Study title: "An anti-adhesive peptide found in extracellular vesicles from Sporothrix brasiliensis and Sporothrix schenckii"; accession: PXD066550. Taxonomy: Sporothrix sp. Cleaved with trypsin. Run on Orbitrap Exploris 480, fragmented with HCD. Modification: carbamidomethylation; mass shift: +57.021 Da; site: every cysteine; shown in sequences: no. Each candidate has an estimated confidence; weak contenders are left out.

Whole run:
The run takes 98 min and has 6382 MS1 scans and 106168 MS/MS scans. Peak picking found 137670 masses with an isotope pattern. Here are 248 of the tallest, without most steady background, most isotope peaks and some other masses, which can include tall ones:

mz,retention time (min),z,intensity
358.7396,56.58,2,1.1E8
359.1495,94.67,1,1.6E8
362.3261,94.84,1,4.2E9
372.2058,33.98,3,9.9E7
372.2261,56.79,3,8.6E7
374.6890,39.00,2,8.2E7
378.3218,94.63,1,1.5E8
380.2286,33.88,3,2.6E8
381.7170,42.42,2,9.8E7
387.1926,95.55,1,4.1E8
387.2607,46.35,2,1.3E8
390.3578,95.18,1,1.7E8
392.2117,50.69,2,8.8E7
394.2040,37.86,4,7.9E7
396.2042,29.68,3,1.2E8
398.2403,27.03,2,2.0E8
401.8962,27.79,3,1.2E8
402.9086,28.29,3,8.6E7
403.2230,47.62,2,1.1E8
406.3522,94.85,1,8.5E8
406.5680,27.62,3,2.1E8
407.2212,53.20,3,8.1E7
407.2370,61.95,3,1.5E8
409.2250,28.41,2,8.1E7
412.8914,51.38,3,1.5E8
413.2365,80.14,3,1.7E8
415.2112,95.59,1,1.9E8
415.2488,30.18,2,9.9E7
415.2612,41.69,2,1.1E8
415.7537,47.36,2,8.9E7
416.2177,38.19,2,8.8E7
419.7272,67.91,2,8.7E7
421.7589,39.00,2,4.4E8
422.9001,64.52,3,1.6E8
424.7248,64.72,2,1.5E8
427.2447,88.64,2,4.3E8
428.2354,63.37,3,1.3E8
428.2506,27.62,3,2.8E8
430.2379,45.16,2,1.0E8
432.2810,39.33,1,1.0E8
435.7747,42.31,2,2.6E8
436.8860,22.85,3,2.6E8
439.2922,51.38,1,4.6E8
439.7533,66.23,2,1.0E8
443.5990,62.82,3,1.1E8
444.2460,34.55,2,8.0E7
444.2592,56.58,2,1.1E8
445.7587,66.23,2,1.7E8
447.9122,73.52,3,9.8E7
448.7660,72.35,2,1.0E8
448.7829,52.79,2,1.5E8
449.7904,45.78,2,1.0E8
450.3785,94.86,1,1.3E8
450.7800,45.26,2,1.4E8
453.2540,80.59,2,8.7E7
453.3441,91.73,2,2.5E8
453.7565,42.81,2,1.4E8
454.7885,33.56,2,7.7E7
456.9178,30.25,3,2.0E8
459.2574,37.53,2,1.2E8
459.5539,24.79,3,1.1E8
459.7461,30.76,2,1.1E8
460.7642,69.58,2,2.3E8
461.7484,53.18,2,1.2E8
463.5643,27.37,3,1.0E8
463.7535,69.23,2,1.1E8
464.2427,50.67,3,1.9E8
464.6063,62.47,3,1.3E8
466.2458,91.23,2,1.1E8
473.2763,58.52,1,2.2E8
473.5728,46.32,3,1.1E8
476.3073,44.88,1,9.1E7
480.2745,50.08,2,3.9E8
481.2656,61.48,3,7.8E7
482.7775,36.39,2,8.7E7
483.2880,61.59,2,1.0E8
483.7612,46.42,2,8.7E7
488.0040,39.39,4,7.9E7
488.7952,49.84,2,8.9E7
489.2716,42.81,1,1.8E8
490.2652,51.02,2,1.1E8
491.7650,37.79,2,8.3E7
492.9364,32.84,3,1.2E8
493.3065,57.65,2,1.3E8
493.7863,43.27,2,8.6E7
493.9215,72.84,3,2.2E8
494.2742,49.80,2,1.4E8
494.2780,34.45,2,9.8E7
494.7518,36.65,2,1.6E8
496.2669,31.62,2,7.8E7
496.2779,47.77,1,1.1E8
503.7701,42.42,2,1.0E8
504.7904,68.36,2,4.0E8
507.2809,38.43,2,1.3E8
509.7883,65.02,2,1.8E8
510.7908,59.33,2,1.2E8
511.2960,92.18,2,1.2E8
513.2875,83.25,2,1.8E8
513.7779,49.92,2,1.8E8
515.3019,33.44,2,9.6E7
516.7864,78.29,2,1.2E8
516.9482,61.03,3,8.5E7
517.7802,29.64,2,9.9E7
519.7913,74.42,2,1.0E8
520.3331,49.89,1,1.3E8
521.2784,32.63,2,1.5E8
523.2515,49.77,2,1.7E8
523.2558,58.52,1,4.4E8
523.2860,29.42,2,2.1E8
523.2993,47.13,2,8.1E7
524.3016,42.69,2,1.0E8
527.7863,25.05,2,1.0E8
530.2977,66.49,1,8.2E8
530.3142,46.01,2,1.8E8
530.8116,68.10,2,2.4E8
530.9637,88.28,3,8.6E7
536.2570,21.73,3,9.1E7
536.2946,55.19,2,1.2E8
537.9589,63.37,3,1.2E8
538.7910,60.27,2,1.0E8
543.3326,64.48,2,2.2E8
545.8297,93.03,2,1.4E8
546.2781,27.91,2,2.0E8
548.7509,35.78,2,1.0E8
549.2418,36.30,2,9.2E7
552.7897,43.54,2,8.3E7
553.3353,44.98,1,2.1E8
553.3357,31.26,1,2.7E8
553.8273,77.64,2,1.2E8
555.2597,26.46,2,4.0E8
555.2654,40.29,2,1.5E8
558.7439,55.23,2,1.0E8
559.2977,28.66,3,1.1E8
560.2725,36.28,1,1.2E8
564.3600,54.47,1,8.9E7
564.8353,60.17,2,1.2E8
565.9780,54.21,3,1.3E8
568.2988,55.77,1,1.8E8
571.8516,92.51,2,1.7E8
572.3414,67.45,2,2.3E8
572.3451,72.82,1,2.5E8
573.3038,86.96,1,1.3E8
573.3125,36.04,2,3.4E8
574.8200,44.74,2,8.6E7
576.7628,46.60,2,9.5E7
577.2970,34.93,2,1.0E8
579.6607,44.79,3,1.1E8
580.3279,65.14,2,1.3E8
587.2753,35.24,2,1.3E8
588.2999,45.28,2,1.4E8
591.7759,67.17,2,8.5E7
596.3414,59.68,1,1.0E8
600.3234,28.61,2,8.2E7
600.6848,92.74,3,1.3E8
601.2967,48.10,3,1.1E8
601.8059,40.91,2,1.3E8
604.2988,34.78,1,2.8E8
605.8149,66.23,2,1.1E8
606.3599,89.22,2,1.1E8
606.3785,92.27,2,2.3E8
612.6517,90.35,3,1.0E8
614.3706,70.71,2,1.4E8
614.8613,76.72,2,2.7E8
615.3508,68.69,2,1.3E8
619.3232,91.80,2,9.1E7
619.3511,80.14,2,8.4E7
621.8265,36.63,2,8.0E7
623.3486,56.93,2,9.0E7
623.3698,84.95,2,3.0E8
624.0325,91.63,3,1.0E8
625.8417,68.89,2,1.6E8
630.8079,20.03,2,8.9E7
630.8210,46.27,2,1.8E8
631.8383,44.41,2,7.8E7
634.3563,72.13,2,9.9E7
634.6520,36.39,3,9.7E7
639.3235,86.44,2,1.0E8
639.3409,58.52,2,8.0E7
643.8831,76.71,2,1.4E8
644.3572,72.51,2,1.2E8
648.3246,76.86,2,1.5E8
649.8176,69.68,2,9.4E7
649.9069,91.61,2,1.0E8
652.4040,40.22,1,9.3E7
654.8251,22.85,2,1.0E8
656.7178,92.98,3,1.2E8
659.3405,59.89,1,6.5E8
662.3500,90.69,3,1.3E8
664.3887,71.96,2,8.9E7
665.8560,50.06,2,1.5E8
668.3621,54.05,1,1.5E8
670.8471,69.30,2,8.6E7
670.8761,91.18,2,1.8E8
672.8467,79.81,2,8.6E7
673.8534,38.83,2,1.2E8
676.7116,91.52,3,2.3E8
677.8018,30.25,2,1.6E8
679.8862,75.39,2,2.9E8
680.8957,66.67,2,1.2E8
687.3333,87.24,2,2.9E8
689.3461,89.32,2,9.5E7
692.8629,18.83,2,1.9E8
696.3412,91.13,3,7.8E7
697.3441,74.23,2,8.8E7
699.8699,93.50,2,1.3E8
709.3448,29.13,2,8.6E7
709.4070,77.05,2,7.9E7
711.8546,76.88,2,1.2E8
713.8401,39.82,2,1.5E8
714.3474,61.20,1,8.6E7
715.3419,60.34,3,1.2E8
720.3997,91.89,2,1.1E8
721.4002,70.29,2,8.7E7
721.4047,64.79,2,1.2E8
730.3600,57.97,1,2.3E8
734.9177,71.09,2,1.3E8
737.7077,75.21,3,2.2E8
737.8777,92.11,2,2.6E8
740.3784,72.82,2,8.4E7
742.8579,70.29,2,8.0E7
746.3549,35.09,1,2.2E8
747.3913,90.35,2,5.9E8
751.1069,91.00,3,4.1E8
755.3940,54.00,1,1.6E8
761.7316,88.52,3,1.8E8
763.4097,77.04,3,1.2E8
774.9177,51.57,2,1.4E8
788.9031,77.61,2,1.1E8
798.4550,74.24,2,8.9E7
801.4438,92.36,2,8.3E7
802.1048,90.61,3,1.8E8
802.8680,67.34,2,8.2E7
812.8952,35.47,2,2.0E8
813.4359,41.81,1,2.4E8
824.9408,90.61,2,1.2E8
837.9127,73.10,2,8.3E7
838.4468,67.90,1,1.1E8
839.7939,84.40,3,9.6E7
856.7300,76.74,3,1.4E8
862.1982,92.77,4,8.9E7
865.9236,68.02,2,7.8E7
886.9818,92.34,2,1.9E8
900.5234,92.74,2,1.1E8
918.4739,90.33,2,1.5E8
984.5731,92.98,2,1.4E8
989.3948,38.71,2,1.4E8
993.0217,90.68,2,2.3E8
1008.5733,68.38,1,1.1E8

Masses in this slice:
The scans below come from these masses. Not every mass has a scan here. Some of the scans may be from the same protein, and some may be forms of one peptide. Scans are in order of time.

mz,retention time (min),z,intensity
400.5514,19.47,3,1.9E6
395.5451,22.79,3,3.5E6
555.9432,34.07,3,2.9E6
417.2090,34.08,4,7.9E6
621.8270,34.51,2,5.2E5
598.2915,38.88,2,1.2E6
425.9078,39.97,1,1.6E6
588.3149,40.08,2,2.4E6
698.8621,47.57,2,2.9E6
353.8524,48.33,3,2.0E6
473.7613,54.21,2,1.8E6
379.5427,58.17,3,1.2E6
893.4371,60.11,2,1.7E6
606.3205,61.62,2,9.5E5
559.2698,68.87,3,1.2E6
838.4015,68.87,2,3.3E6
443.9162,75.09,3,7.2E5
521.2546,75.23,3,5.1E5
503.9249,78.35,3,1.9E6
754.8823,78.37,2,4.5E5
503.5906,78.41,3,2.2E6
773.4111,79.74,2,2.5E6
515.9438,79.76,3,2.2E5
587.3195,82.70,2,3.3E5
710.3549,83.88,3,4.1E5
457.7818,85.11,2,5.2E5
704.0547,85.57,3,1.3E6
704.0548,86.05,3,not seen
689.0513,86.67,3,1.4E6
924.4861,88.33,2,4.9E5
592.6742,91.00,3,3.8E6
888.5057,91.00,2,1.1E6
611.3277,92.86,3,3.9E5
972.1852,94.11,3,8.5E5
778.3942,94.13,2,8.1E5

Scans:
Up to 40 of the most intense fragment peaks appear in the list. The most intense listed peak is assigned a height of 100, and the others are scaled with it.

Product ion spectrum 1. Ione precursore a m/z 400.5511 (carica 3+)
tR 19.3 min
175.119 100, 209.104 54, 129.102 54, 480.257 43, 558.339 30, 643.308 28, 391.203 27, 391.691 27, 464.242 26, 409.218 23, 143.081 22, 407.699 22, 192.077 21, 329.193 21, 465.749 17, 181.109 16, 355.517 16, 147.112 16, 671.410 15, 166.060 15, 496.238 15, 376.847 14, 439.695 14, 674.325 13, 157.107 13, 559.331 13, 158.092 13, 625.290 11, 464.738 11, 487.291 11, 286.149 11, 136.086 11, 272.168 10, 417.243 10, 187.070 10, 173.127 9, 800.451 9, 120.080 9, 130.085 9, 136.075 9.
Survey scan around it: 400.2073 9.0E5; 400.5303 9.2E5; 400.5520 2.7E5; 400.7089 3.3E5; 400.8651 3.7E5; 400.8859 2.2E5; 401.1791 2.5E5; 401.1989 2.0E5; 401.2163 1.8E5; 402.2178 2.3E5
Fragment annotation: 143.081 -> b2 | 157.107 -> y1-H2O | 158.092 -> y1-NH3 | 175.119 -> y1 | 272.168 -> y2 | 464.738 -> b10^2 | 487.291 -> y4 | 558.339 -> y5 | 671.410 -> y6 | 800.451 -> y7
Proposed peptides:
1. AAADAELASKPR (99%)
Source protein: threonine--tRNA ligase (THS1, A0ABP0CPY1, Sporothrix eucalyptigena)

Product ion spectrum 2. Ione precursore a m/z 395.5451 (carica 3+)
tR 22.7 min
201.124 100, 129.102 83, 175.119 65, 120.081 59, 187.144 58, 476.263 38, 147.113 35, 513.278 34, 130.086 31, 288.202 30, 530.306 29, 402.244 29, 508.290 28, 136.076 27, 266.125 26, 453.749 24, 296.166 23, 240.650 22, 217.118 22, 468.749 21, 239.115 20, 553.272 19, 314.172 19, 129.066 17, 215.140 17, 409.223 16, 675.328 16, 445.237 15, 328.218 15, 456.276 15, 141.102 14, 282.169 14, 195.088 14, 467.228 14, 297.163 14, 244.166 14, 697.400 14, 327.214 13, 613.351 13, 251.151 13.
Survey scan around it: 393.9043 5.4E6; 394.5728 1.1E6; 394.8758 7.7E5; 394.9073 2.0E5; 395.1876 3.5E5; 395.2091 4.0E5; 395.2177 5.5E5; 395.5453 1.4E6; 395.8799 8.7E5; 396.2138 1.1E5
Fragment annotation: 175.119 -> y1 | 187.144 -> a2 | 215.140 -> b2 | 288.202 -> y2 | 402.244 -> y3 | 409.223 -> b4 | 508.290 -> b5 | 513.278 -> y4-NH3 | 530.306 -> y4
Proposed peptides:
1. TLHGVM(+15.99)QNIR (99%)
Source protein: Chitin synthase (CHS3_3, A0ABP0B8C0, Sporothrix eucalyptigena)

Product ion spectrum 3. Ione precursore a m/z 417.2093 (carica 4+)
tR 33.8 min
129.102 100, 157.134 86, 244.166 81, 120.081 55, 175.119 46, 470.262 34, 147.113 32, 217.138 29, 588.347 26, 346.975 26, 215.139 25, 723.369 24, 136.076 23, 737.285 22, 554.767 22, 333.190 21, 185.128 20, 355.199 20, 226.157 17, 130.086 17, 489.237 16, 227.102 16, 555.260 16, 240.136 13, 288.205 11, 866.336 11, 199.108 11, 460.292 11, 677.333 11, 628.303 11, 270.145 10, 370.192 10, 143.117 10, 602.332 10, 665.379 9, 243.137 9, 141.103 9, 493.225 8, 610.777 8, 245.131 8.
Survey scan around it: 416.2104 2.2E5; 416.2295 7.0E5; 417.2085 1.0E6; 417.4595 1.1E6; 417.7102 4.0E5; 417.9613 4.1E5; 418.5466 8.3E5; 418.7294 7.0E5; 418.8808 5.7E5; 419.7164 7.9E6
Fragment annotation: 120.081 -> Imm-F | 129.102 -> y1-H2O | 130.086 -> y1-NH3 | 147.113 -> y1 | 157.134 -> a2 | 185.128 -> b2 | 199.108 -> internal-EP-CO | 226.157 -> y2-H2O | 227.102 -> internal-EP | 243.137 -> y6^3 | 244.166 -> y2 | 355.199 -> y3-H2O | 470.262 -> y4 | 554.767 -> y9^2 | 628.303 -> y10^2
Proposed peptides:
1. ALEPFHEDEKPEPK (99%)
Source protein: Chitin synthase (CHS3_3, A0ABP0B8C0, Sporothrix eucalyptigena)

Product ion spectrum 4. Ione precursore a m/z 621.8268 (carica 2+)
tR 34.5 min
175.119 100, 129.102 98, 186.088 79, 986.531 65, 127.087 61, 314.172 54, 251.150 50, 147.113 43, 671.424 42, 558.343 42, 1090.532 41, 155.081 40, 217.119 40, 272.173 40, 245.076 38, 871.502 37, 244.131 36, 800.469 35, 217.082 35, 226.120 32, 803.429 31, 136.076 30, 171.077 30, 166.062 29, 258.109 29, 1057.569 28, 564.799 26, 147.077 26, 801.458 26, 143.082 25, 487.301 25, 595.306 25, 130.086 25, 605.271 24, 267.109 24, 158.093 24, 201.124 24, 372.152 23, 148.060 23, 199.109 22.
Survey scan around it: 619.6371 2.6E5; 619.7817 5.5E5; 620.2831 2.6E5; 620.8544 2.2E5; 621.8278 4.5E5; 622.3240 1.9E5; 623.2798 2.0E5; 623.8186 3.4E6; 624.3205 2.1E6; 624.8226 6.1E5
Compared with scan 1, the neutral mass is about 43.01 Da heavier. Shared peaks include that scan's y1, y2, y4, y5, y6 and y7. Moved by the same mass: that scan's b2 to 186.088.
Fragment annotation: 158.093 -> a2 | 175.119 -> y1 | 186.088 -> b2 | 258.109 -> internal-AAD | 272.173 -> y2 | 314.172 -> internal-AEL | 372.152 -> b4 | 487.301 -> y4 | 558.343 -> y5 | 564.799 -> y11^2 | 671.424 -> y6 | 800.469 -> y7 | 871.502 -> y8 | 986.531 -> y9 | 1057.569 -> y10
Proposed peptides:
1. (+43.01)-AAADAELASKPR (85%)
Source protein: threonine--tRNA ligase (THS1, A0ABP0CPY1, Sporothrix eucalyptigena)

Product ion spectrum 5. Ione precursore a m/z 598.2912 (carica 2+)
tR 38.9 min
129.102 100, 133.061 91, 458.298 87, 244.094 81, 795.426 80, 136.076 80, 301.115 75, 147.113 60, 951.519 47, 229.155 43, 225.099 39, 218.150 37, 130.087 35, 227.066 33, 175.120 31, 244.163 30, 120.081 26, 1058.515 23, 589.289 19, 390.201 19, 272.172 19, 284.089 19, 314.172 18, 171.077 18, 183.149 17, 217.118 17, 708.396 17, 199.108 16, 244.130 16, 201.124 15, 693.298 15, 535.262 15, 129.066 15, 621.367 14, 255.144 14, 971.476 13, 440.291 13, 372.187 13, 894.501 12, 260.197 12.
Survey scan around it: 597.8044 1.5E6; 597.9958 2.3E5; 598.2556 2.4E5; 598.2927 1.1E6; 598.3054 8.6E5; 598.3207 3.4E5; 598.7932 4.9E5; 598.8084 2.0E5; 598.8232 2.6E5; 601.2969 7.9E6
Fragment annotation: 120.081 -> Imm-F | 129.102 -> y1-H2O | 130.087 -> y1-NH3 | 136.076 -> Imm-Y | 147.113 -> y1 | 201.124 -> y2-NH3 | 218.150 -> y2 | 225.099 -> b2 | 372.187 -> y4-H2O | 390.201 -> y4 | 589.289 -> p-H2O^2 | 693.298 -> b6 | 971.476 -> y9 | 1058.515 -> y10
Proposed peptides:
1. HSASYFLGDAK (99%)
Source protein: threonine--tRNA ligase (THS1, A0ABP0CPY1, Sporothrix eucalyptigena)
Looks chimeric with: DQGVSSYPTIK, 2+, precursor 597.80. Ions: 244.094 -> b2 | 260.197 -> y2 | 301.115 -> b3 | 458.298 -> y4 | 708.396 -> y6 | 795.426 -> y7 | 951.519 -> y9

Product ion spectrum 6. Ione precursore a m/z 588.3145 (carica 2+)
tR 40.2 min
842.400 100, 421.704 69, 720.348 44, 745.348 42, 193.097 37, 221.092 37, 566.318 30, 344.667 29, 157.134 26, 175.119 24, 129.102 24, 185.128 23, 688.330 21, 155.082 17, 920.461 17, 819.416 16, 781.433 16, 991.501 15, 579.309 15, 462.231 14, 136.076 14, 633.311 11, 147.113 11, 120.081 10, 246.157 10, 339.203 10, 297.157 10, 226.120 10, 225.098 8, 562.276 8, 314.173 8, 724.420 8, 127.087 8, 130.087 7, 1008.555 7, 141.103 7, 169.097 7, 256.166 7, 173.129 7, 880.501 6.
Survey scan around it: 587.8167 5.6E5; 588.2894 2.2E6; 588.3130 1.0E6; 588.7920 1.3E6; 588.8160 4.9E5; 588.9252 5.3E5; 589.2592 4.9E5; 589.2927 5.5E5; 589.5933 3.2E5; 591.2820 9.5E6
Fragment annotation: 157.134 -> a2 | 175.119 -> y1 | 185.128 -> b2 | 256.166 -> b3 | 339.203 -> b4-H2O | 562.276 -> y5 | 579.309 -> p-H2O^2 | 633.311 -> y6 | 720.348 -> y7 | 819.416 -> y8 | 920.461 -> y9 | 991.501 -> y10
Proposed peptides:
1. ALATVSAACVGR (99%)
Source protein: Dienelactone hydrolase domain-containing protein (SEUCBS140593_009589, A0ABP0CZK4, Sporothrix eucalyptigena)

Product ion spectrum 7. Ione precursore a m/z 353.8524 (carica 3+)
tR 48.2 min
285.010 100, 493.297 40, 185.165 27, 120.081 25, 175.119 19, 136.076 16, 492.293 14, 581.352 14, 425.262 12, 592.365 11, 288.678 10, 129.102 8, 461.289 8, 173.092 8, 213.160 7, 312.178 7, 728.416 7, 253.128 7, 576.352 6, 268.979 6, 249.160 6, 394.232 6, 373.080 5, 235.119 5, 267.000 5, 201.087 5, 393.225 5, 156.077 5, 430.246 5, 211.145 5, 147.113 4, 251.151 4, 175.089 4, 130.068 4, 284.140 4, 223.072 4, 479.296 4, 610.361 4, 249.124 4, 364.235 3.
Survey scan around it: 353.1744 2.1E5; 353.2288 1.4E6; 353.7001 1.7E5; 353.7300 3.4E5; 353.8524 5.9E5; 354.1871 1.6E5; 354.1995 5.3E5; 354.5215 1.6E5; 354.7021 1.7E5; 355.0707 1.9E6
Fragment annotation: 120.081 -> Imm-F | 175.089 -> a2 | 175.119 -> y1 | 312.178 -> y2 | 425.262 -> y3 | 581.352 -> y5 | 728.416 -> y6
Proposed peptides:
1. MAEFGVLHR (99%)
Source protein: threonine--tRNA ligase (THS1, A0ABP0CPY1, Sporothrix eucalyptigena)

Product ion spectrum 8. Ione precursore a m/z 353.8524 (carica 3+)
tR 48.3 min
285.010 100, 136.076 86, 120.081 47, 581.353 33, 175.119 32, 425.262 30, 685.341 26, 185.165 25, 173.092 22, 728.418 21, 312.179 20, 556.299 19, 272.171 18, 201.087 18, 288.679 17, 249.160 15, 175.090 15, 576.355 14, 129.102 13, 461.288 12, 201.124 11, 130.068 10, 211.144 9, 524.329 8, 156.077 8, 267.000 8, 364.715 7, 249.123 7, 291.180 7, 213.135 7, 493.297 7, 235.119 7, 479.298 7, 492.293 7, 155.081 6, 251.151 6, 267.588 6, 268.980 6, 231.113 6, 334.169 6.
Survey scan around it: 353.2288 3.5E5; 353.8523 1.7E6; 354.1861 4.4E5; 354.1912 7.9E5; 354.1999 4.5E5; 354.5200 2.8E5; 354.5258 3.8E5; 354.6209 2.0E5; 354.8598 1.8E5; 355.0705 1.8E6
The same precursor as scan 7 and at about the same time. The peaks in common include scan 7's y1, y2, y3, y5 and y6.
Fragment annotation: 120.081 -> Imm-F | 175.090 -> a2 | 175.119 -> y1 | 213.135 -> y3^2 | 291.180 -> y5^2 | 312.179 -> y2 | 364.715 -> y6^2 | 425.262 -> y3 | 524.329 -> y4 | 581.353 -> y5 | 728.418 -> y6
Proposed peptides:
1. MAEFGVLHR (99%)
Source protein: threonine--tRNA ligase (THS1, A0ABP0CPY1, Sporothrix eucalyptigena)

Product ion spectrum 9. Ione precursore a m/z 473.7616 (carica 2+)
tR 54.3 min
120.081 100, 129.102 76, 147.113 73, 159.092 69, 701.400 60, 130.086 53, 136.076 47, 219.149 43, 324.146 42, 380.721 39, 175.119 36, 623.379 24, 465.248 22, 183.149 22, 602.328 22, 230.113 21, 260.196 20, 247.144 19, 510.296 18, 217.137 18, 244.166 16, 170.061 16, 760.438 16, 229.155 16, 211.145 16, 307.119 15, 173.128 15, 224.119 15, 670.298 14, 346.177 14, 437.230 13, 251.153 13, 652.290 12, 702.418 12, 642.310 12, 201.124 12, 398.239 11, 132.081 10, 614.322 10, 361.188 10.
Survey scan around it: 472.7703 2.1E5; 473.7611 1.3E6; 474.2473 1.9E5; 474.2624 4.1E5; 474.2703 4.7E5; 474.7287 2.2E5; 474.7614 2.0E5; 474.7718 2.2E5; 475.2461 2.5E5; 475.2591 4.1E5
Fragment annotation: 129.102 -> y1-H2O | 130.086 -> y1-NH3 | 136.076 -> Imm-Y | 147.113 -> y1 | 159.092 -> Imm-W | 260.196 -> y2 | 324.146 -> b2 | 380.721 -> y6^2 | 437.230 -> b3 | 465.248 -> p-NH3^2 | 510.296 -> y4 | 623.379 -> y5 | 760.438 -> y6
Proposed peptides:
1. WHLSYIK (99%)
Source protein: Chitin synthase (CHS3_3, A0ABP0B8C0, Sporothrix eucalyptigena)

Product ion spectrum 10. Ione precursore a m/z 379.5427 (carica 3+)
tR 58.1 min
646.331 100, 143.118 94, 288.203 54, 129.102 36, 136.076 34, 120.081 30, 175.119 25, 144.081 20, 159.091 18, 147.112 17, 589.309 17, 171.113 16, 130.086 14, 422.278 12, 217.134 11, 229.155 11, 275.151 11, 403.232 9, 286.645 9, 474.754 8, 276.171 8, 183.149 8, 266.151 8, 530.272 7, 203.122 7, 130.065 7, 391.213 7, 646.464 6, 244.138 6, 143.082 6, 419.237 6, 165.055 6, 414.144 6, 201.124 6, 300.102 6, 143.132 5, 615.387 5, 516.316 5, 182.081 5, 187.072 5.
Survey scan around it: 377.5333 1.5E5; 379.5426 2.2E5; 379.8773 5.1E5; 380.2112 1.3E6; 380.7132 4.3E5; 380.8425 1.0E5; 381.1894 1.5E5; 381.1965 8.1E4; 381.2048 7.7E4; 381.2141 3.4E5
Fragment annotation: 120.081 -> Imm-F | 129.102 -> y1-H2O | 130.086 -> y1-NH3 | 143.118 -> a2 | 147.112 -> y1 | 171.113 -> b2 | 419.237 -> y7^2 | 422.278 -> y3 | 474.754 -> y8-H2O^2
Proposed peptides:
1. GIEGMNIFKK (90%)
Source protein: Chitin synthase (CHS3_3, A0ABP0B8C0, Sporothrix eucalyptigena)

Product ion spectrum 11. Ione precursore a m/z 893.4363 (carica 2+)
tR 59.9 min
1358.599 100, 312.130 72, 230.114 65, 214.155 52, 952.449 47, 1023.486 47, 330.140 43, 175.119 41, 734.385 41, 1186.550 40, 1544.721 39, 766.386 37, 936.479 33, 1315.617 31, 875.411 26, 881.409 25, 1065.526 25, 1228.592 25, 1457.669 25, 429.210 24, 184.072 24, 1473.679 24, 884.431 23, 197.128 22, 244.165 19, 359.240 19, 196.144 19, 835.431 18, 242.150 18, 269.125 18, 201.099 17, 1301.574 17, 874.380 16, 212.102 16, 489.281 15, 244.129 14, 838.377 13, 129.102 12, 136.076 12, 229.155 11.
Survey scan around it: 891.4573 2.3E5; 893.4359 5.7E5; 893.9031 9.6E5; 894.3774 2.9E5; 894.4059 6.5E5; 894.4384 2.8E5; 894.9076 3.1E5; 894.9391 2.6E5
Fragment annotation: nothing assigned
Proposed peptides: no confident match

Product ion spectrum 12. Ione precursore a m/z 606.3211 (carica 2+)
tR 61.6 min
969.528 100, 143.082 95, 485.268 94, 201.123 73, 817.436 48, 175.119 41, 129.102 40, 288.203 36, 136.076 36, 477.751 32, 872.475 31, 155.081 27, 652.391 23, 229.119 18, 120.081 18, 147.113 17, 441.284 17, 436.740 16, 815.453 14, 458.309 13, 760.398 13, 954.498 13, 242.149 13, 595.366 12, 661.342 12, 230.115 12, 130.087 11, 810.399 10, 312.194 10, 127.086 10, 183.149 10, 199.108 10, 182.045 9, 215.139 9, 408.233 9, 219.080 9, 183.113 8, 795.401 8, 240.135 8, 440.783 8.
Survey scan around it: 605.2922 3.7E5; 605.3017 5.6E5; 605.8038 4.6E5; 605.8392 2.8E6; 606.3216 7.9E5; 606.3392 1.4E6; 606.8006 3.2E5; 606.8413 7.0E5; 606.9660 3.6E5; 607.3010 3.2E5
Fragment annotation: 175.119 -> y1 | 240.135 -> b2-H2O | 288.203 -> y2 | 477.751 -> y8^2 | 661.342 -> y5 | 810.399 -> b7 | 817.436 -> y7 | 954.498 -> y8
Proposed peptides:
1. (+43.01)-TLHGVMQNIR (75%)
Source protein: Chitin synthase (CHS3_3, A0ABP0B8C0, Sporothrix eucalyptigena), if the peptide is right

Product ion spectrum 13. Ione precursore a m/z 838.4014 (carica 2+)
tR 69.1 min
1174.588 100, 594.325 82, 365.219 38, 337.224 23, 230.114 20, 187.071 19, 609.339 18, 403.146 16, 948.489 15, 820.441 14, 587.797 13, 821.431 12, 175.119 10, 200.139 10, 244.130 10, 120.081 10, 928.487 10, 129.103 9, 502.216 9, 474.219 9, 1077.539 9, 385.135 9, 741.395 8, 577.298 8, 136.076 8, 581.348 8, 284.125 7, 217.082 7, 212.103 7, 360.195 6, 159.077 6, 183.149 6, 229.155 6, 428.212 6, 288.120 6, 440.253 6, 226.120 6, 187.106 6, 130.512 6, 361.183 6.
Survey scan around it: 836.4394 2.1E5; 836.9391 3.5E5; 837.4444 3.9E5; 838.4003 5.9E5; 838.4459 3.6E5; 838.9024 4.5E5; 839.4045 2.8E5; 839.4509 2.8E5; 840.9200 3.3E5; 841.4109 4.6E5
Fragment annotation: 120.081 -> Imm-F | 159.077 -> a2 | 175.119 -> y1 | 187.071 -> b2 | 217.082 -> internal-TD | 284.125 -> internal-PEG | 288.120 -> b3 | 360.195 -> y3 | 385.135 -> b4-H2O | 403.146 -> b4 | 474.219 -> a5 | 502.216 -> b5 | 587.797 -> y11^2 | 820.441 -> y7 | 948.489 -> y9 | 1077.539 -> y10 | 1174.588 -> y11
Proposed peptides:
1. GETDVPEGAAEFIGQR (99%)
Source protein: Chitin synthase (CHS3_3, A0ABP0B8C0, Sporothrix eucalyptigena)

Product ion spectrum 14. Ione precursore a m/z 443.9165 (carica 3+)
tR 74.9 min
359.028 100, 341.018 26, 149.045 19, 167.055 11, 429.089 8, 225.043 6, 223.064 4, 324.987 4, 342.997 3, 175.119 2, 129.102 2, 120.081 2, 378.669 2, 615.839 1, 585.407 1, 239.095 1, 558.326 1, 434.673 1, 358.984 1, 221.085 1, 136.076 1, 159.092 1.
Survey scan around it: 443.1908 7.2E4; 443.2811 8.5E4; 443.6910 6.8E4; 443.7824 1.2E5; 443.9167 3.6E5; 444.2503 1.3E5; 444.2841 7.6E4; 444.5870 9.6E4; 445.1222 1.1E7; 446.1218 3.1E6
Fragment annotation: 175.119 -> y1 | 558.326 -> y9^2 | 615.839 -> y10^2
Proposed peptides:
1. VDIQIMDALRR (90%)
Source protein: threonine--tRNA ligase (THS1, A0ABP0CPY1, Sporothrix eucalyptigena)

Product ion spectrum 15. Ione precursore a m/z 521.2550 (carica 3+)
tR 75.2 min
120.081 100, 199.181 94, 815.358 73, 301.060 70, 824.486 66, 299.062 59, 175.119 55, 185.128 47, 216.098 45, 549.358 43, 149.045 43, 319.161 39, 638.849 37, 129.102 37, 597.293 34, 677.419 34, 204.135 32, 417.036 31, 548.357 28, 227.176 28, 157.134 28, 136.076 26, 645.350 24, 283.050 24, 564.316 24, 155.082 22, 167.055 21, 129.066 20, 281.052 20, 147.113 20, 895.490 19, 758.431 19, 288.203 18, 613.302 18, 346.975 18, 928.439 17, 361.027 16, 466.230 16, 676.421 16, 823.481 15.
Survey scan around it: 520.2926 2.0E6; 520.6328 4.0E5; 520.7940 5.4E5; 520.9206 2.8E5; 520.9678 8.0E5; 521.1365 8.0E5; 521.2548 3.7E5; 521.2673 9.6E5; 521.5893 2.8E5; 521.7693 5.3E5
Fragment annotation: 120.081 -> Imm-F | 175.119 -> y1 | 597.293 -> y5
Proposed peptides:
1. MSPGSPFFLPHGMR isolated at M+1 (45%)
2. SQNEDMIVDELLR (15%)
Source protein: threonine--tRNA ligase (THS1, A0ABP0CPY1, Sporothrix eucalyptigena), if the peptide is right

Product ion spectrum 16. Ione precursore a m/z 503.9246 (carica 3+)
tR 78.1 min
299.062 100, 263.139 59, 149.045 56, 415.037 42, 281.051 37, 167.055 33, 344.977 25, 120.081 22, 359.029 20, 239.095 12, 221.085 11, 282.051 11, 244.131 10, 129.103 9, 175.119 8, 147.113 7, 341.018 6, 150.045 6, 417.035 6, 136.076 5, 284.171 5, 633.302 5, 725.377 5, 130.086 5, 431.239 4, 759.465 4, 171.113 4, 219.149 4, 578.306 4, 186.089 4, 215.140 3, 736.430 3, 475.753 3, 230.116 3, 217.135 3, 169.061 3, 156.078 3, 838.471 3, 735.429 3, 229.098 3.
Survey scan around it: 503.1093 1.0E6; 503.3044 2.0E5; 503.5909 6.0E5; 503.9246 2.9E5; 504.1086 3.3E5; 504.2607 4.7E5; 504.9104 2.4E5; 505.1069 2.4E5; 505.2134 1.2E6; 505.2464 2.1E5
Fragment annotation: 120.081 -> Imm-F | 129.103 -> y1-H2O | 130.086 -> y1-NH3 | 147.113 -> y1 | 171.113 -> b2 | 284.171 -> y2 | 431.239 -> y3 | 578.306 -> y4 | 725.377 -> y5 | 838.471 -> y6
Proposed peptides:
1. IGQDQELFFFHK isolated at M+1 (90%)
Source protein: threonine--tRNA ligase (THS1, A0ABP0CPY1, Sporothrix eucalyptigena)

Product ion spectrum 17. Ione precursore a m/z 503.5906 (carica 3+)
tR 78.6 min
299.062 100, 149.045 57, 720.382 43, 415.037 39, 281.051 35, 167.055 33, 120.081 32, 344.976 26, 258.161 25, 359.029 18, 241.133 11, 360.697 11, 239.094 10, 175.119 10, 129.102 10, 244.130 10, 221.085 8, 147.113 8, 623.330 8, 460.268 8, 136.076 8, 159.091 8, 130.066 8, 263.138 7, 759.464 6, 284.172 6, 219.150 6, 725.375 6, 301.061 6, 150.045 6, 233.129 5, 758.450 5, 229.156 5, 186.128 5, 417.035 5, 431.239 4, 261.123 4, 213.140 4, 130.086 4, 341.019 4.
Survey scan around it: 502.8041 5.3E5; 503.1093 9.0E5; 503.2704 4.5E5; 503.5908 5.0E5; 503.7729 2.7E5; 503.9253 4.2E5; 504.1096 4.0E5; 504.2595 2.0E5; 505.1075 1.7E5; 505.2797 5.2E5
Fragment annotation: 120.081 -> Imm-F | 129.102 -> y1-H2O | 130.086 -> y1-NH3 | 147.113 -> y1 | 284.172 -> y2 | 431.239 -> y3 | 725.375 -> y5
Proposed peptides:
1. IGQDQELFFFHK (90%)
Source protein: threonine--tRNA ligase (THS1, A0ABP0CPY1, Sporothrix eucalyptigena)

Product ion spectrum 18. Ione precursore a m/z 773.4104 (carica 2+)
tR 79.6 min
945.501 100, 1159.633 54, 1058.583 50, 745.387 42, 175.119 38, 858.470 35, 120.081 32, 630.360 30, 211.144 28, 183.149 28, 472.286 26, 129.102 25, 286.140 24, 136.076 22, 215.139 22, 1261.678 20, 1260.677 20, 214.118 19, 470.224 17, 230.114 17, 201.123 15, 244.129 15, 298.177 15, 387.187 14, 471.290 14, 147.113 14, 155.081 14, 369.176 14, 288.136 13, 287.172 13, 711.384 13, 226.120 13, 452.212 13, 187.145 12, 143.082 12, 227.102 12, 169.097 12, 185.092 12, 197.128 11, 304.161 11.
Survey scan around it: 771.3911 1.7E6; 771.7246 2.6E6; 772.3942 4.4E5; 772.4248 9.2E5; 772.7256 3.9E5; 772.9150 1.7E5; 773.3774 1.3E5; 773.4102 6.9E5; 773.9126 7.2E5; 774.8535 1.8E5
Fragment annotation: 175.119 -> y1 | 187.145 -> internal-LT-CO | 197.128 -> internal-LT-H2O | 201.123 -> internal-LS | 215.139 -> internal-LT | 286.140 -> b3 | 304.161 -> y2 | 369.176 -> b4-H2O | 387.187 -> b4 | 470.224 -> b5-H2O | 630.360 -> y5 | 745.387 -> y6 | 858.470 -> y7 | 945.501 -> y8 | 1058.583 -> y9 | 1159.633 -> y10 | 1260.677 -> y11 | 1261.678 -> y11 M+1
Proposed peptides:
1. GDLTTLSLDQVVER (99%)
Source protein: threonine--tRNA ligase (THS1, A0ABP0CPY1, Sporothrix eucalyptigena)

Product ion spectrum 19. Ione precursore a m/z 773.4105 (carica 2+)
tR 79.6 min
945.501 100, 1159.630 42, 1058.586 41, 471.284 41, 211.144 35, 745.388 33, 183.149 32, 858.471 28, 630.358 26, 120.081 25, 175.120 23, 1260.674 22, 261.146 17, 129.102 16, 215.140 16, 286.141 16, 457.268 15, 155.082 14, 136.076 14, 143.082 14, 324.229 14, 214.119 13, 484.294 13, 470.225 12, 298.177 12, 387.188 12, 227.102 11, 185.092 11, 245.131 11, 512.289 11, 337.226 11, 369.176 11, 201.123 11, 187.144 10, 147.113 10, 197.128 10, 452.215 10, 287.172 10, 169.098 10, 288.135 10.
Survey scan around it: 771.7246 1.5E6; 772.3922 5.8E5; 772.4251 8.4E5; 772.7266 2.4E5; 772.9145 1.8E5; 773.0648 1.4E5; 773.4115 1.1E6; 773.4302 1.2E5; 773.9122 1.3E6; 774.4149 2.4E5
The same precursor as scan 18 and at about the same time. Recurring here: scan 18's y1, y5, y6, y7, y8, y9, y10 and y11.
Fragment annotation: 175.120 -> y1 | 187.144 -> internal-LT-CO | 197.128 -> internal-LT-H2O | 201.123 -> internal-LS | 215.140 -> internal-LT | 286.141 -> b3 | 369.176 -> b4-H2O | 387.188 -> b4 | 470.225 -> b5-H2O | 484.294 -> y4-H2O | 630.358 -> y5 | 745.388 -> y6 | 858.471 -> y7 | 945.501 -> y8 | 1058.586 -> y9 | 1159.630 -> y10 | 1260.674 -> y11
Proposed peptides:
1. GDLTTLSLDQVVER (99%)
Source protein: threonine--tRNA ligase (THS1, A0ABP0CPY1, Sporothrix eucalyptigena)

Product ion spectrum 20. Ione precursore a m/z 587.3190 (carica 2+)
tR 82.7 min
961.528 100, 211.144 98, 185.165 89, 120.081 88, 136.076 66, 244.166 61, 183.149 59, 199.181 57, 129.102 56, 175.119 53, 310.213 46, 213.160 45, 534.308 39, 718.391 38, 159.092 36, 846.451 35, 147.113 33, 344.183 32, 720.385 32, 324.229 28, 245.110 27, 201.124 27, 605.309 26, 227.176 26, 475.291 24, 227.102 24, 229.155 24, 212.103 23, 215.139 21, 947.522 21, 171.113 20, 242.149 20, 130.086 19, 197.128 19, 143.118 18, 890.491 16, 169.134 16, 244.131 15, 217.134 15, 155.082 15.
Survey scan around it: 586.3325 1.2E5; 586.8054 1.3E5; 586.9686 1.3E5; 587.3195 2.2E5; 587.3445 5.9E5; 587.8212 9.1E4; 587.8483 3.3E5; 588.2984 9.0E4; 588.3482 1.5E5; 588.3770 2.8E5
Fragment annotation: 175.119 -> y1 | 605.309 -> y5 | 718.391 -> y6 | 846.451 -> y7
Proposed peptides:
1. VDIQIMDALR (90%)
Source protein: threonine--tRNA ligase (THS1, A0ABP0CPY1, Sporothrix eucalyptigena)

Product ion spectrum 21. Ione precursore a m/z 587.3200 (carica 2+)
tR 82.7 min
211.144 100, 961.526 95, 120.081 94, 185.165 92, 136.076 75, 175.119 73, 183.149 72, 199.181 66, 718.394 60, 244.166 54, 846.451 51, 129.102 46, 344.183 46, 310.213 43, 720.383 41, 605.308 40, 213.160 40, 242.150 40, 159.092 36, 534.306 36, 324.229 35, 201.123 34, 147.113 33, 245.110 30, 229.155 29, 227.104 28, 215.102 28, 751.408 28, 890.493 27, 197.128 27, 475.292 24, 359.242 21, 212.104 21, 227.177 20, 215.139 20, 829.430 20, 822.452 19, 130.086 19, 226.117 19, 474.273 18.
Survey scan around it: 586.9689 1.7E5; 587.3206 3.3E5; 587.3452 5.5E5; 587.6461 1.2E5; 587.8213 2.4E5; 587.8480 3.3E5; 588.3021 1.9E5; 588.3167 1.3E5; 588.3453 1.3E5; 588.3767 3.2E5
The same precursor as scan 20 and at about the same time. Recurring here: that scan's y1, y5, y6 and y7.
Fragment annotation: 175.119 -> y1 | 215.102 -> b2 | 359.242 -> y3 | 474.273 -> y4 | 605.308 -> y5 | 718.394 -> y6 | 829.430 -> y7-NH3 | 846.451 -> y7
Proposed peptides:
1. VDIQIMDALR (99%)
Source protein: threonine--tRNA ligase (THS1, A0ABP0CPY1, Sporothrix eucalyptigena)

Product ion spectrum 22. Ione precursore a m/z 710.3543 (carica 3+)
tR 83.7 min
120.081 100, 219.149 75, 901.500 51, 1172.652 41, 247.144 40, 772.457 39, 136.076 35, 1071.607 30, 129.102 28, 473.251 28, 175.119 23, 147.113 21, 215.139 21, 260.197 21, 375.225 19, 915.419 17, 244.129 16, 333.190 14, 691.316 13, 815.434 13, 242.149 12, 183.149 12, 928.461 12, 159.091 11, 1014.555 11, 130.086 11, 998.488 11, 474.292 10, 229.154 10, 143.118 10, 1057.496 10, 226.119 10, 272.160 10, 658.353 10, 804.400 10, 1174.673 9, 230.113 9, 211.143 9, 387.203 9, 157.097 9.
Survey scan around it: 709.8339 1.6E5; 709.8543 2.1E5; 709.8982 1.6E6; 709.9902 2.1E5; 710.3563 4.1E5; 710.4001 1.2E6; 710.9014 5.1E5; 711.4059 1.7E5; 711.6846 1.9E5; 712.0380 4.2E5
Fragment annotation: 129.102 -> a1 | 136.076 -> Imm-Y | 157.097 -> b1 | 159.091 -> Imm-W | 175.119 -> y1 | 226.119 -> b2-H2O | 244.129 -> b2 | 691.316 -> y5 | 804.400 -> y6 | 998.488 -> y8
Proposed peptides:
1. (+43.01)-LSTRPEQYLGHIDTWNR (35%)
Source protein: threonine--tRNA ligase (THS1, A0ABP0CPY1, Sporothrix eucalyptigena), if the peptide is right

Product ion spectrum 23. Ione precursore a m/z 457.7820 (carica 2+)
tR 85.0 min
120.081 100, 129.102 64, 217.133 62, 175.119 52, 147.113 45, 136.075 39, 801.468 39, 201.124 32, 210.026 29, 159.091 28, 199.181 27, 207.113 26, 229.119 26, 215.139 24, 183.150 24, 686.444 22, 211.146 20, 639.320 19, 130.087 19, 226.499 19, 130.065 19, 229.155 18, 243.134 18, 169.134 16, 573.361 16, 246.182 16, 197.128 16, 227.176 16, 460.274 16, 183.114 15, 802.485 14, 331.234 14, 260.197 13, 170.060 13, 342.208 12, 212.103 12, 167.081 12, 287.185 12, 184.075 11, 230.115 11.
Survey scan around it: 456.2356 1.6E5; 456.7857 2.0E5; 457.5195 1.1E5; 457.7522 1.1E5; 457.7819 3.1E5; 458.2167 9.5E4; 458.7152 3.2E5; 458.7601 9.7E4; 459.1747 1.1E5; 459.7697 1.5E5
Fragment annotation: 129.102 -> y1-H2O | 130.087 -> y1-NH3 | 147.113 -> y1 | 201.124 -> a2 | 229.119 -> b2 | 260.197 -> y2 | 287.185 -> y5^2 | 331.234 -> y3 | 460.274 -> y4 | 573.361 -> y5 | 686.444 -> y6 | 801.468 -> y7
Proposed peptides:
1. IDLLEALK (99%)
Source protein: Golgi transport complex subunit 6 (COG6_1, A0ABP0CWQ4, Sporothrix eucalyptigena)

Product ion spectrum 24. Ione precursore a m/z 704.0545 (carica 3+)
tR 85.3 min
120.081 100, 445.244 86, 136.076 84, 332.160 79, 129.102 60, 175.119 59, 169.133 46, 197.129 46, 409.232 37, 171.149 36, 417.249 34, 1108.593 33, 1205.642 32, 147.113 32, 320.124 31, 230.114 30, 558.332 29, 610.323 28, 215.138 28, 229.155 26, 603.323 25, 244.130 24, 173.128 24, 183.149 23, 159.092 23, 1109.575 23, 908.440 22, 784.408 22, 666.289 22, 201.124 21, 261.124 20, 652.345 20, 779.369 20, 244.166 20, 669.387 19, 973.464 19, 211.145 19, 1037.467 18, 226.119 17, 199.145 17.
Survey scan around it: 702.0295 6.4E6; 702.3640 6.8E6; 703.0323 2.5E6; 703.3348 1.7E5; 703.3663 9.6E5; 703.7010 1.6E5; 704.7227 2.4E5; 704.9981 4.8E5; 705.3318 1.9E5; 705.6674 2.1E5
Fragment annotation: 120.081 -> Imm-F | 171.149 -> a2 | 175.119 -> y1 | 199.145 -> b2 | 226.119 -> internal-AGP | 409.232 -> y3 | 603.323 -> y10^2 | 669.387 -> y5 | 784.408 -> y6 | 1108.593 -> y9 | 1205.642 -> y10
Proposed peptides:
1. VVPVVADAGPPPNLDFIPHR (90%)
Source protein: threonine--tRNA ligase (THS1, A0ABP0CPY1, Sporothrix eucalyptigena)

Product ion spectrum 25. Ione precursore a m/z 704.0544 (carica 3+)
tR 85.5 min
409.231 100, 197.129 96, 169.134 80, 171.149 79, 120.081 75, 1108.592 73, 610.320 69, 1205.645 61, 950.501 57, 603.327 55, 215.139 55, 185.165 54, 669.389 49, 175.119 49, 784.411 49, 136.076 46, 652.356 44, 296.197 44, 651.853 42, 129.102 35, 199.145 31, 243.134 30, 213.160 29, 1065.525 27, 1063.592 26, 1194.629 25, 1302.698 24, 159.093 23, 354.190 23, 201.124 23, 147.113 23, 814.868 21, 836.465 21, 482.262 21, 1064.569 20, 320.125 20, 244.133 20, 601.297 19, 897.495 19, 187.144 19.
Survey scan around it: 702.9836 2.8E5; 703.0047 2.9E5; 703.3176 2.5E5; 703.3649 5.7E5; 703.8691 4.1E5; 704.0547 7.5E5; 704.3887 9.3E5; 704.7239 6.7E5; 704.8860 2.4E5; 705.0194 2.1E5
The same precursor as scan 24 and at about the same time. The peaks in common include that scan's b2, y1, y3, y5, y6, y9, y10 and y10^2.
Fragment annotation: 120.081 -> Imm-F | 169.134 -> internal-VP-CO | 171.149 -> a2 | 175.119 -> y1 | 197.129 -> internal-VP | 199.145 -> b2 | 296.197 -> b3 | 409.231 -> y3 | 482.262 -> internal-PVVAD | 603.327 -> y10^2 | 651.853 -> y11^2 | 652.356 -> y5-NH3 | 669.389 -> y5 | 784.411 -> y6 | 897.495 -> y7 | 1108.592 -> y9 | 1205.645 -> y10 | 1302.698 -> y11
Proposed peptides:
1. VVPVVADAGPPPNLDFIPHR (99%)
Source protein: threonine--tRNA ligase (THS1, A0ABP0CPY1, Sporothrix eucalyptigena)

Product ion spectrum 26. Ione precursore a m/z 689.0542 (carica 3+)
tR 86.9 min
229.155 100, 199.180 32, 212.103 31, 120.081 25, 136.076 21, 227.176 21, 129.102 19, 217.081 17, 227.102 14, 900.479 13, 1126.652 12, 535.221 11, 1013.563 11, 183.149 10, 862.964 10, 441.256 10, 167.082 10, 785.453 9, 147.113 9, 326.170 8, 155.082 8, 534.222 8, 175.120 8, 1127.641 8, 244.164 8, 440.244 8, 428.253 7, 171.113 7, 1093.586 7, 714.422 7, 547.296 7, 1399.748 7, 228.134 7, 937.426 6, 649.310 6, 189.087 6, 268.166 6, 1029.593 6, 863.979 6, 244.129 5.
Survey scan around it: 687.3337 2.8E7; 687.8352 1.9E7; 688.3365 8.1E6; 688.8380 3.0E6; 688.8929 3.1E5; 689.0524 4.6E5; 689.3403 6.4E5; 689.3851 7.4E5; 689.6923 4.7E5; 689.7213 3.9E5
Fragment annotation: 129.102 -> y1-H2O | 147.113 -> y1 | 199.180 -> a2 | 227.176 -> b2 | 244.164 -> y2 | 326.170 -> internal-PEV | 428.253 -> y4 | 714.422 -> y7 | 785.453 -> y8 | 862.964 -> y16^2 | 900.479 -> y9 | 1013.563 -> y10 | 1126.652 -> y11 | 1399.748 -> y13
Proposed peptides:
1. ILNPEVCILLDAGTKPSPK (99%)
Source protein: Chitin synthase (CHS3_3, A0ABP0B8C0, Sporothrix eucalyptigena)

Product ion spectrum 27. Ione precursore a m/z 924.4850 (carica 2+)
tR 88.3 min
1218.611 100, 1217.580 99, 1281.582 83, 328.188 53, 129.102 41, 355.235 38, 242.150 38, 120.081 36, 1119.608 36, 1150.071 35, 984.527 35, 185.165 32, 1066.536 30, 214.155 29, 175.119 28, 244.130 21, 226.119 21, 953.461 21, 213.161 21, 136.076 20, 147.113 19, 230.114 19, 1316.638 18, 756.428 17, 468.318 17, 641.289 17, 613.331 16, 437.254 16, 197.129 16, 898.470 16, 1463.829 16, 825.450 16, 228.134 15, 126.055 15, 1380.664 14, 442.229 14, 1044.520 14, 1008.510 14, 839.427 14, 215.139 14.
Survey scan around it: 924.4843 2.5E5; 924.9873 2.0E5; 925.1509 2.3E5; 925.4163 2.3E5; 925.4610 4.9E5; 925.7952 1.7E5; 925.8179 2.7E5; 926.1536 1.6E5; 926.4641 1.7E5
Fragment annotation: 136.076 -> Imm-Y | 175.119 -> y1 | 214.155 -> a2 | 242.150 -> b2 | 355.235 -> b3 | 437.254 -> y3 | 468.318 -> b4 | 641.289 -> y11^2 | 1217.580 -> y11-CH4SO | 1281.582 -> y11 | 1380.664 -> y12
Proposed peptides:
1. QILLVPVM(+15.99)ADAEDYVR (90%)
Source protein: threonine--tRNA ligase (THS1, A0ABP0CPY1, Sporothrix eucalyptigena)

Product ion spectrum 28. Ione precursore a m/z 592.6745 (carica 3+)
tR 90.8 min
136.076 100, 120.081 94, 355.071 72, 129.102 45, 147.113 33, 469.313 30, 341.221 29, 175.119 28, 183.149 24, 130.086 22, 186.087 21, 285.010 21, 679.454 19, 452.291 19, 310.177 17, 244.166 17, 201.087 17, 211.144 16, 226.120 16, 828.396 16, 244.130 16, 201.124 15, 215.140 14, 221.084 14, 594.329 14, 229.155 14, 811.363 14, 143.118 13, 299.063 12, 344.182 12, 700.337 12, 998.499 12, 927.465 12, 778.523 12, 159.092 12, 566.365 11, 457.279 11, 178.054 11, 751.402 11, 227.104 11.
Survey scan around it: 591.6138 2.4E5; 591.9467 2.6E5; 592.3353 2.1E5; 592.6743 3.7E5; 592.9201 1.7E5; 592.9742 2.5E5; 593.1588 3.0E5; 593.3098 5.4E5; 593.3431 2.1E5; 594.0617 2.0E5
Fragment annotation: 120.081 -> Imm-F | 129.102 -> y1-H2O | 130.086 -> y1-NH3 | 136.076 -> Imm-Y | 147.113 -> y1 | 183.149 -> internal-PL-CO | 211.144 -> internal-PL | 310.177 -> y2 | 341.221 -> internal-LLN | 452.291 -> b4-NH3 | 469.313 -> b4 | 566.365 -> b5 | 679.454 -> b6 | 700.337 -> y5 | 778.523 -> b7 | 811.363 -> y6-NH3 | 828.396 -> y6 | 927.465 -> y7 | 998.499 -> y8
Proposed peptides:
1. KLLNPLVAVQNFEYK (99%)
Source protein: Chitin synthase (CHS3_3, A0ABP0B8C0, Sporothrix eucalyptigena)

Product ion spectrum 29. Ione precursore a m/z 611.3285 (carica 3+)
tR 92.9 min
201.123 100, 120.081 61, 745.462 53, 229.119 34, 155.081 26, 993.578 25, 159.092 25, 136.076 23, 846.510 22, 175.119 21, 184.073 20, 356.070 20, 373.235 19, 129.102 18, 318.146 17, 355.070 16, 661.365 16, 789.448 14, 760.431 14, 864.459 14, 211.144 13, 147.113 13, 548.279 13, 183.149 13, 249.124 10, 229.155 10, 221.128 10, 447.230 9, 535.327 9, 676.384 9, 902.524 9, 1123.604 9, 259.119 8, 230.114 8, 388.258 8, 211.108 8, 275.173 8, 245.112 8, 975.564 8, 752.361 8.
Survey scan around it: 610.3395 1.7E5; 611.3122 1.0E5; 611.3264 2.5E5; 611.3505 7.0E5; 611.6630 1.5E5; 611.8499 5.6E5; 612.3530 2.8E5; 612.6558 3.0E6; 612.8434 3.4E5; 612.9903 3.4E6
Fragment annotation: 136.076 -> Imm-Y | 175.119 -> y1 | 752.361 -> y6
Proposed peptides:
1. QILLVPVMADAEDYVR (60%)
2. VDTAQTPQAEAALFLQK isolated at M+1 (15%)
Source protein: threonine--tRNA ligase (THS1, A0ABP0CPY1, Sporothrix eucalyptigena), if the peptide is right

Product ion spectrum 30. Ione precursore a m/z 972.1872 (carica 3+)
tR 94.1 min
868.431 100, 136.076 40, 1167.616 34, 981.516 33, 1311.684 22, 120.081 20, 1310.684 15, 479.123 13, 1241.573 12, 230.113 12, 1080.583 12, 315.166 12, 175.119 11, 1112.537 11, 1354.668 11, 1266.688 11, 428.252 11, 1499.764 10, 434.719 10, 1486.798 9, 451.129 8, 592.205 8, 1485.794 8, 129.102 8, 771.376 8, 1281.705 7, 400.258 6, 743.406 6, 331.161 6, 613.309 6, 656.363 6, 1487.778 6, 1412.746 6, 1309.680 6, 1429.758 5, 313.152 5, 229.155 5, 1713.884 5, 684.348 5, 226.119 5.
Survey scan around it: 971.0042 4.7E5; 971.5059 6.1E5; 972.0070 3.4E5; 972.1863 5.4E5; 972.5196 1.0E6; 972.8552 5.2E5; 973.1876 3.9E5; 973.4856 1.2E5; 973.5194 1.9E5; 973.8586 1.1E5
Fragment annotation: 120.081 -> Imm-F | 136.076 -> Imm-Y | 175.119 -> y1 | 226.119 -> internal-PGA | 315.166 -> b3 | 400.258 -> a4 | 428.252 -> b4 | 434.719 -> y8^2 | 656.363 -> b6 | 743.406 -> b14^2 | 771.376 -> y7 | 868.431 -> y8 | 981.516 -> y9 | 1080.583 -> y10 | 1167.616 -> y11 | 1266.688 -> y12 | 1281.705 -> b12 | 1429.758 -> y13 | 1485.794 -> b14 | 1486.798 -> b14 M+1
Proposed peptides:
1. ISNILDKPLESAFGYVSVLPGAFSAYR (99%)
Source protein: Chitin synthase (CHS3_3, A0ABP0B8C0, Sporothrix eucalyptigena)

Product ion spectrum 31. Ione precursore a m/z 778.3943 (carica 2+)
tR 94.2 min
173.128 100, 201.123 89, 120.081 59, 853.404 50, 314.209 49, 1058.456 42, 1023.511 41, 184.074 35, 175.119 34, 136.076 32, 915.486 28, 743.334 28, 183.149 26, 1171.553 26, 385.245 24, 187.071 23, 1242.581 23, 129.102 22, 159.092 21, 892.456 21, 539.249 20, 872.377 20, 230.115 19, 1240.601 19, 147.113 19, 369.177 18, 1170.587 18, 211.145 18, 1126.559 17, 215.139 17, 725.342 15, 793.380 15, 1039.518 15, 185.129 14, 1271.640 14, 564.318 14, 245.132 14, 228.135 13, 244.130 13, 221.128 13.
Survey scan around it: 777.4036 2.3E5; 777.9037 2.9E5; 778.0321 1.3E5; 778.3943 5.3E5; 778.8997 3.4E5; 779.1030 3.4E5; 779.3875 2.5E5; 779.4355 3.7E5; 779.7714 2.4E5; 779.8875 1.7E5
Fragment annotation: 120.081 -> Imm-F | 129.102 -> y1-H2O | 136.076 -> Imm-Y | 147.113 -> y1 | 159.092 -> Imm-W | 173.128 -> a2 | 185.129 -> internal-LA | 201.123 -> b2 | 244.130 -> y2-H2O | 314.209 -> b3 | 385.245 -> b4 | 539.249 -> y4 | 743.334 -> y6 | 872.377 -> y7 | 1058.456 -> y8 | 1171.553 -> y9 | 1242.581 -> y10
Proposed peptides:
1. SLLALWEGFYNDK (99%)
Source protein: Chitin synthase (CHS3_3, A0ABP0B8C0, Sporothrix eucalyptigena)
Looks chimeric with: EGVTFGIGASFDTQK, 2+, precursor 778.89. Ions: 187.071 -> b2 | 725.342 -> y6 | 853.404 -> y8 | 1023.511 -> y10 | 1170.587 -> y11

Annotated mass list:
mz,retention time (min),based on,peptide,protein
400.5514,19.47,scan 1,AAADAELASKPR,THS1
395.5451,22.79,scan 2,TLHGVM(+15.99)QNIR,Chitin synthase (A0ABP0B8C0)
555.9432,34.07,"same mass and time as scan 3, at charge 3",ALEPFHEDEKPEPK,Chitin synthase (A0ABP0B8C0)
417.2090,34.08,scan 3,ALEPFHEDEKPEPK,Chitin synthase (A0ABP0B8C0)
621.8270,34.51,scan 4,(+43.01)-AAADAELASKPR,THS1
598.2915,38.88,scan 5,HSASYFLGDAK,THS1
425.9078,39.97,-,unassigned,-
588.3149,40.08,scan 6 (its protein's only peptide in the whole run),ALATVSAACVGR,Dienelactone hydrolase domain-containing protein (A0ABP0CZK4) (rests on one peptide)
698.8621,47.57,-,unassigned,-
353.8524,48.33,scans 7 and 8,MAEFGVLHR,THS1
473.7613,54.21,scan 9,WHLSYIK,Chitin synthase (A0ABP0B8C0)
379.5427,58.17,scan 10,GIEGMNIFKK,Chitin synthase (A0ABP0B8C0)
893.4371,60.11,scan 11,unassigned,-
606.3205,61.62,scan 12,(+43.01)-TLHGVMQNIR (uncertain),"Chitin synthase (A0ABP0B8C0), if the peptide is right"
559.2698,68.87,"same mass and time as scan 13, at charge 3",GETDVPEGAAEFIGQR,Chitin synthase (A0ABP0B8C0)
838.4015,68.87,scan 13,GETDVPEGAAEFIGQR,Chitin synthase (A0ABP0B8C0)
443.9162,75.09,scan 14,VDIQIMDALRR,THS1
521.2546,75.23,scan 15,MSPGSPFFLPHGMR isolated at M+1 (only a guess),"THS1, if the peptide is right"
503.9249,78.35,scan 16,IGQDQELFFFHK isolated at M+1,THS1
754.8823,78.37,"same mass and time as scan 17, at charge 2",IGQDQELFFFHK,THS1
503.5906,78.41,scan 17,IGQDQELFFFHK,THS1
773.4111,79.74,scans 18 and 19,GDLTTLSLDQVVER,THS1
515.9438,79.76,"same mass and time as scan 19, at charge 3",GDLTTLSLDQVVER,THS1
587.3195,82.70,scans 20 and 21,VDIQIMDALR,THS1
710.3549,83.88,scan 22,(+43.01)-LSTRPEQYLGHIDTWNR (only a guess),"THS1, if the peptide is right"
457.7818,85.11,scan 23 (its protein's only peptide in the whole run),IDLLEALK,Golgi transport complex subunit 6 (A0ABP0CWQ4) (rests on one peptide)
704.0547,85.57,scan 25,VVPVVADAGPPPNLDFIPHR,THS1
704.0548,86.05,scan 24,VVPVVADAGPPPNLDFIPHR,THS1
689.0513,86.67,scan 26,ILNPEVCILLDAGTKPSPK,Chitin synthase (A0ABP0B8C0)
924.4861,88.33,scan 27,QILLVPVM(+15.99)ADAEDYVR,THS1
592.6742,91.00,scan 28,KLLNPLVAVQNFEYK,Chitin synthase (A0ABP0B8C0)
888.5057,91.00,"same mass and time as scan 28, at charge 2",KLLNPLVAVQNFEYK,Chitin synthase (A0ABP0B8C0)
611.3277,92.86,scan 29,QILLVPVMADAEDYVR (uncertain),"THS1, if the peptide is right"
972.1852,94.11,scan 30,ISNILDKPLESAFGYVSVLPGAFSAYR,Chitin synthase (A0ABP0B8C0)
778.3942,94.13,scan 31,SLLALWEGFYNDK,Chitin synthase (A0ABP0B8C0)

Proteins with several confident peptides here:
- Scans 1, 4, 5, 7, 8, 14, 16, 17, 18, 19, 20, 21, 24, 25 and 27: 9 peptides of threonine--tRNA ligase (THS1, A0ABP0CPY1, Sporothrix eucalyptigena). These scans cover residues 14-33, 42-53, 264-274, 310-321, 418-426, 532-542, 668-683 and 742-755 of its 773 residues. Scans 15, 22 and 29 may belong here too.
- Scans 2, 3, 9, 10, 13, 26, 28, 30 and 31: 9 peptides of Chitin synthase (CHS3_3, A0ABP0B8C0, Sporothrix eucalyptigena). These scans cover residues 243-252, 373-404, 423-464, 491-500, 522-528, 532-547 and 829-842 of its 926 residues. Scan 12 may belong here too.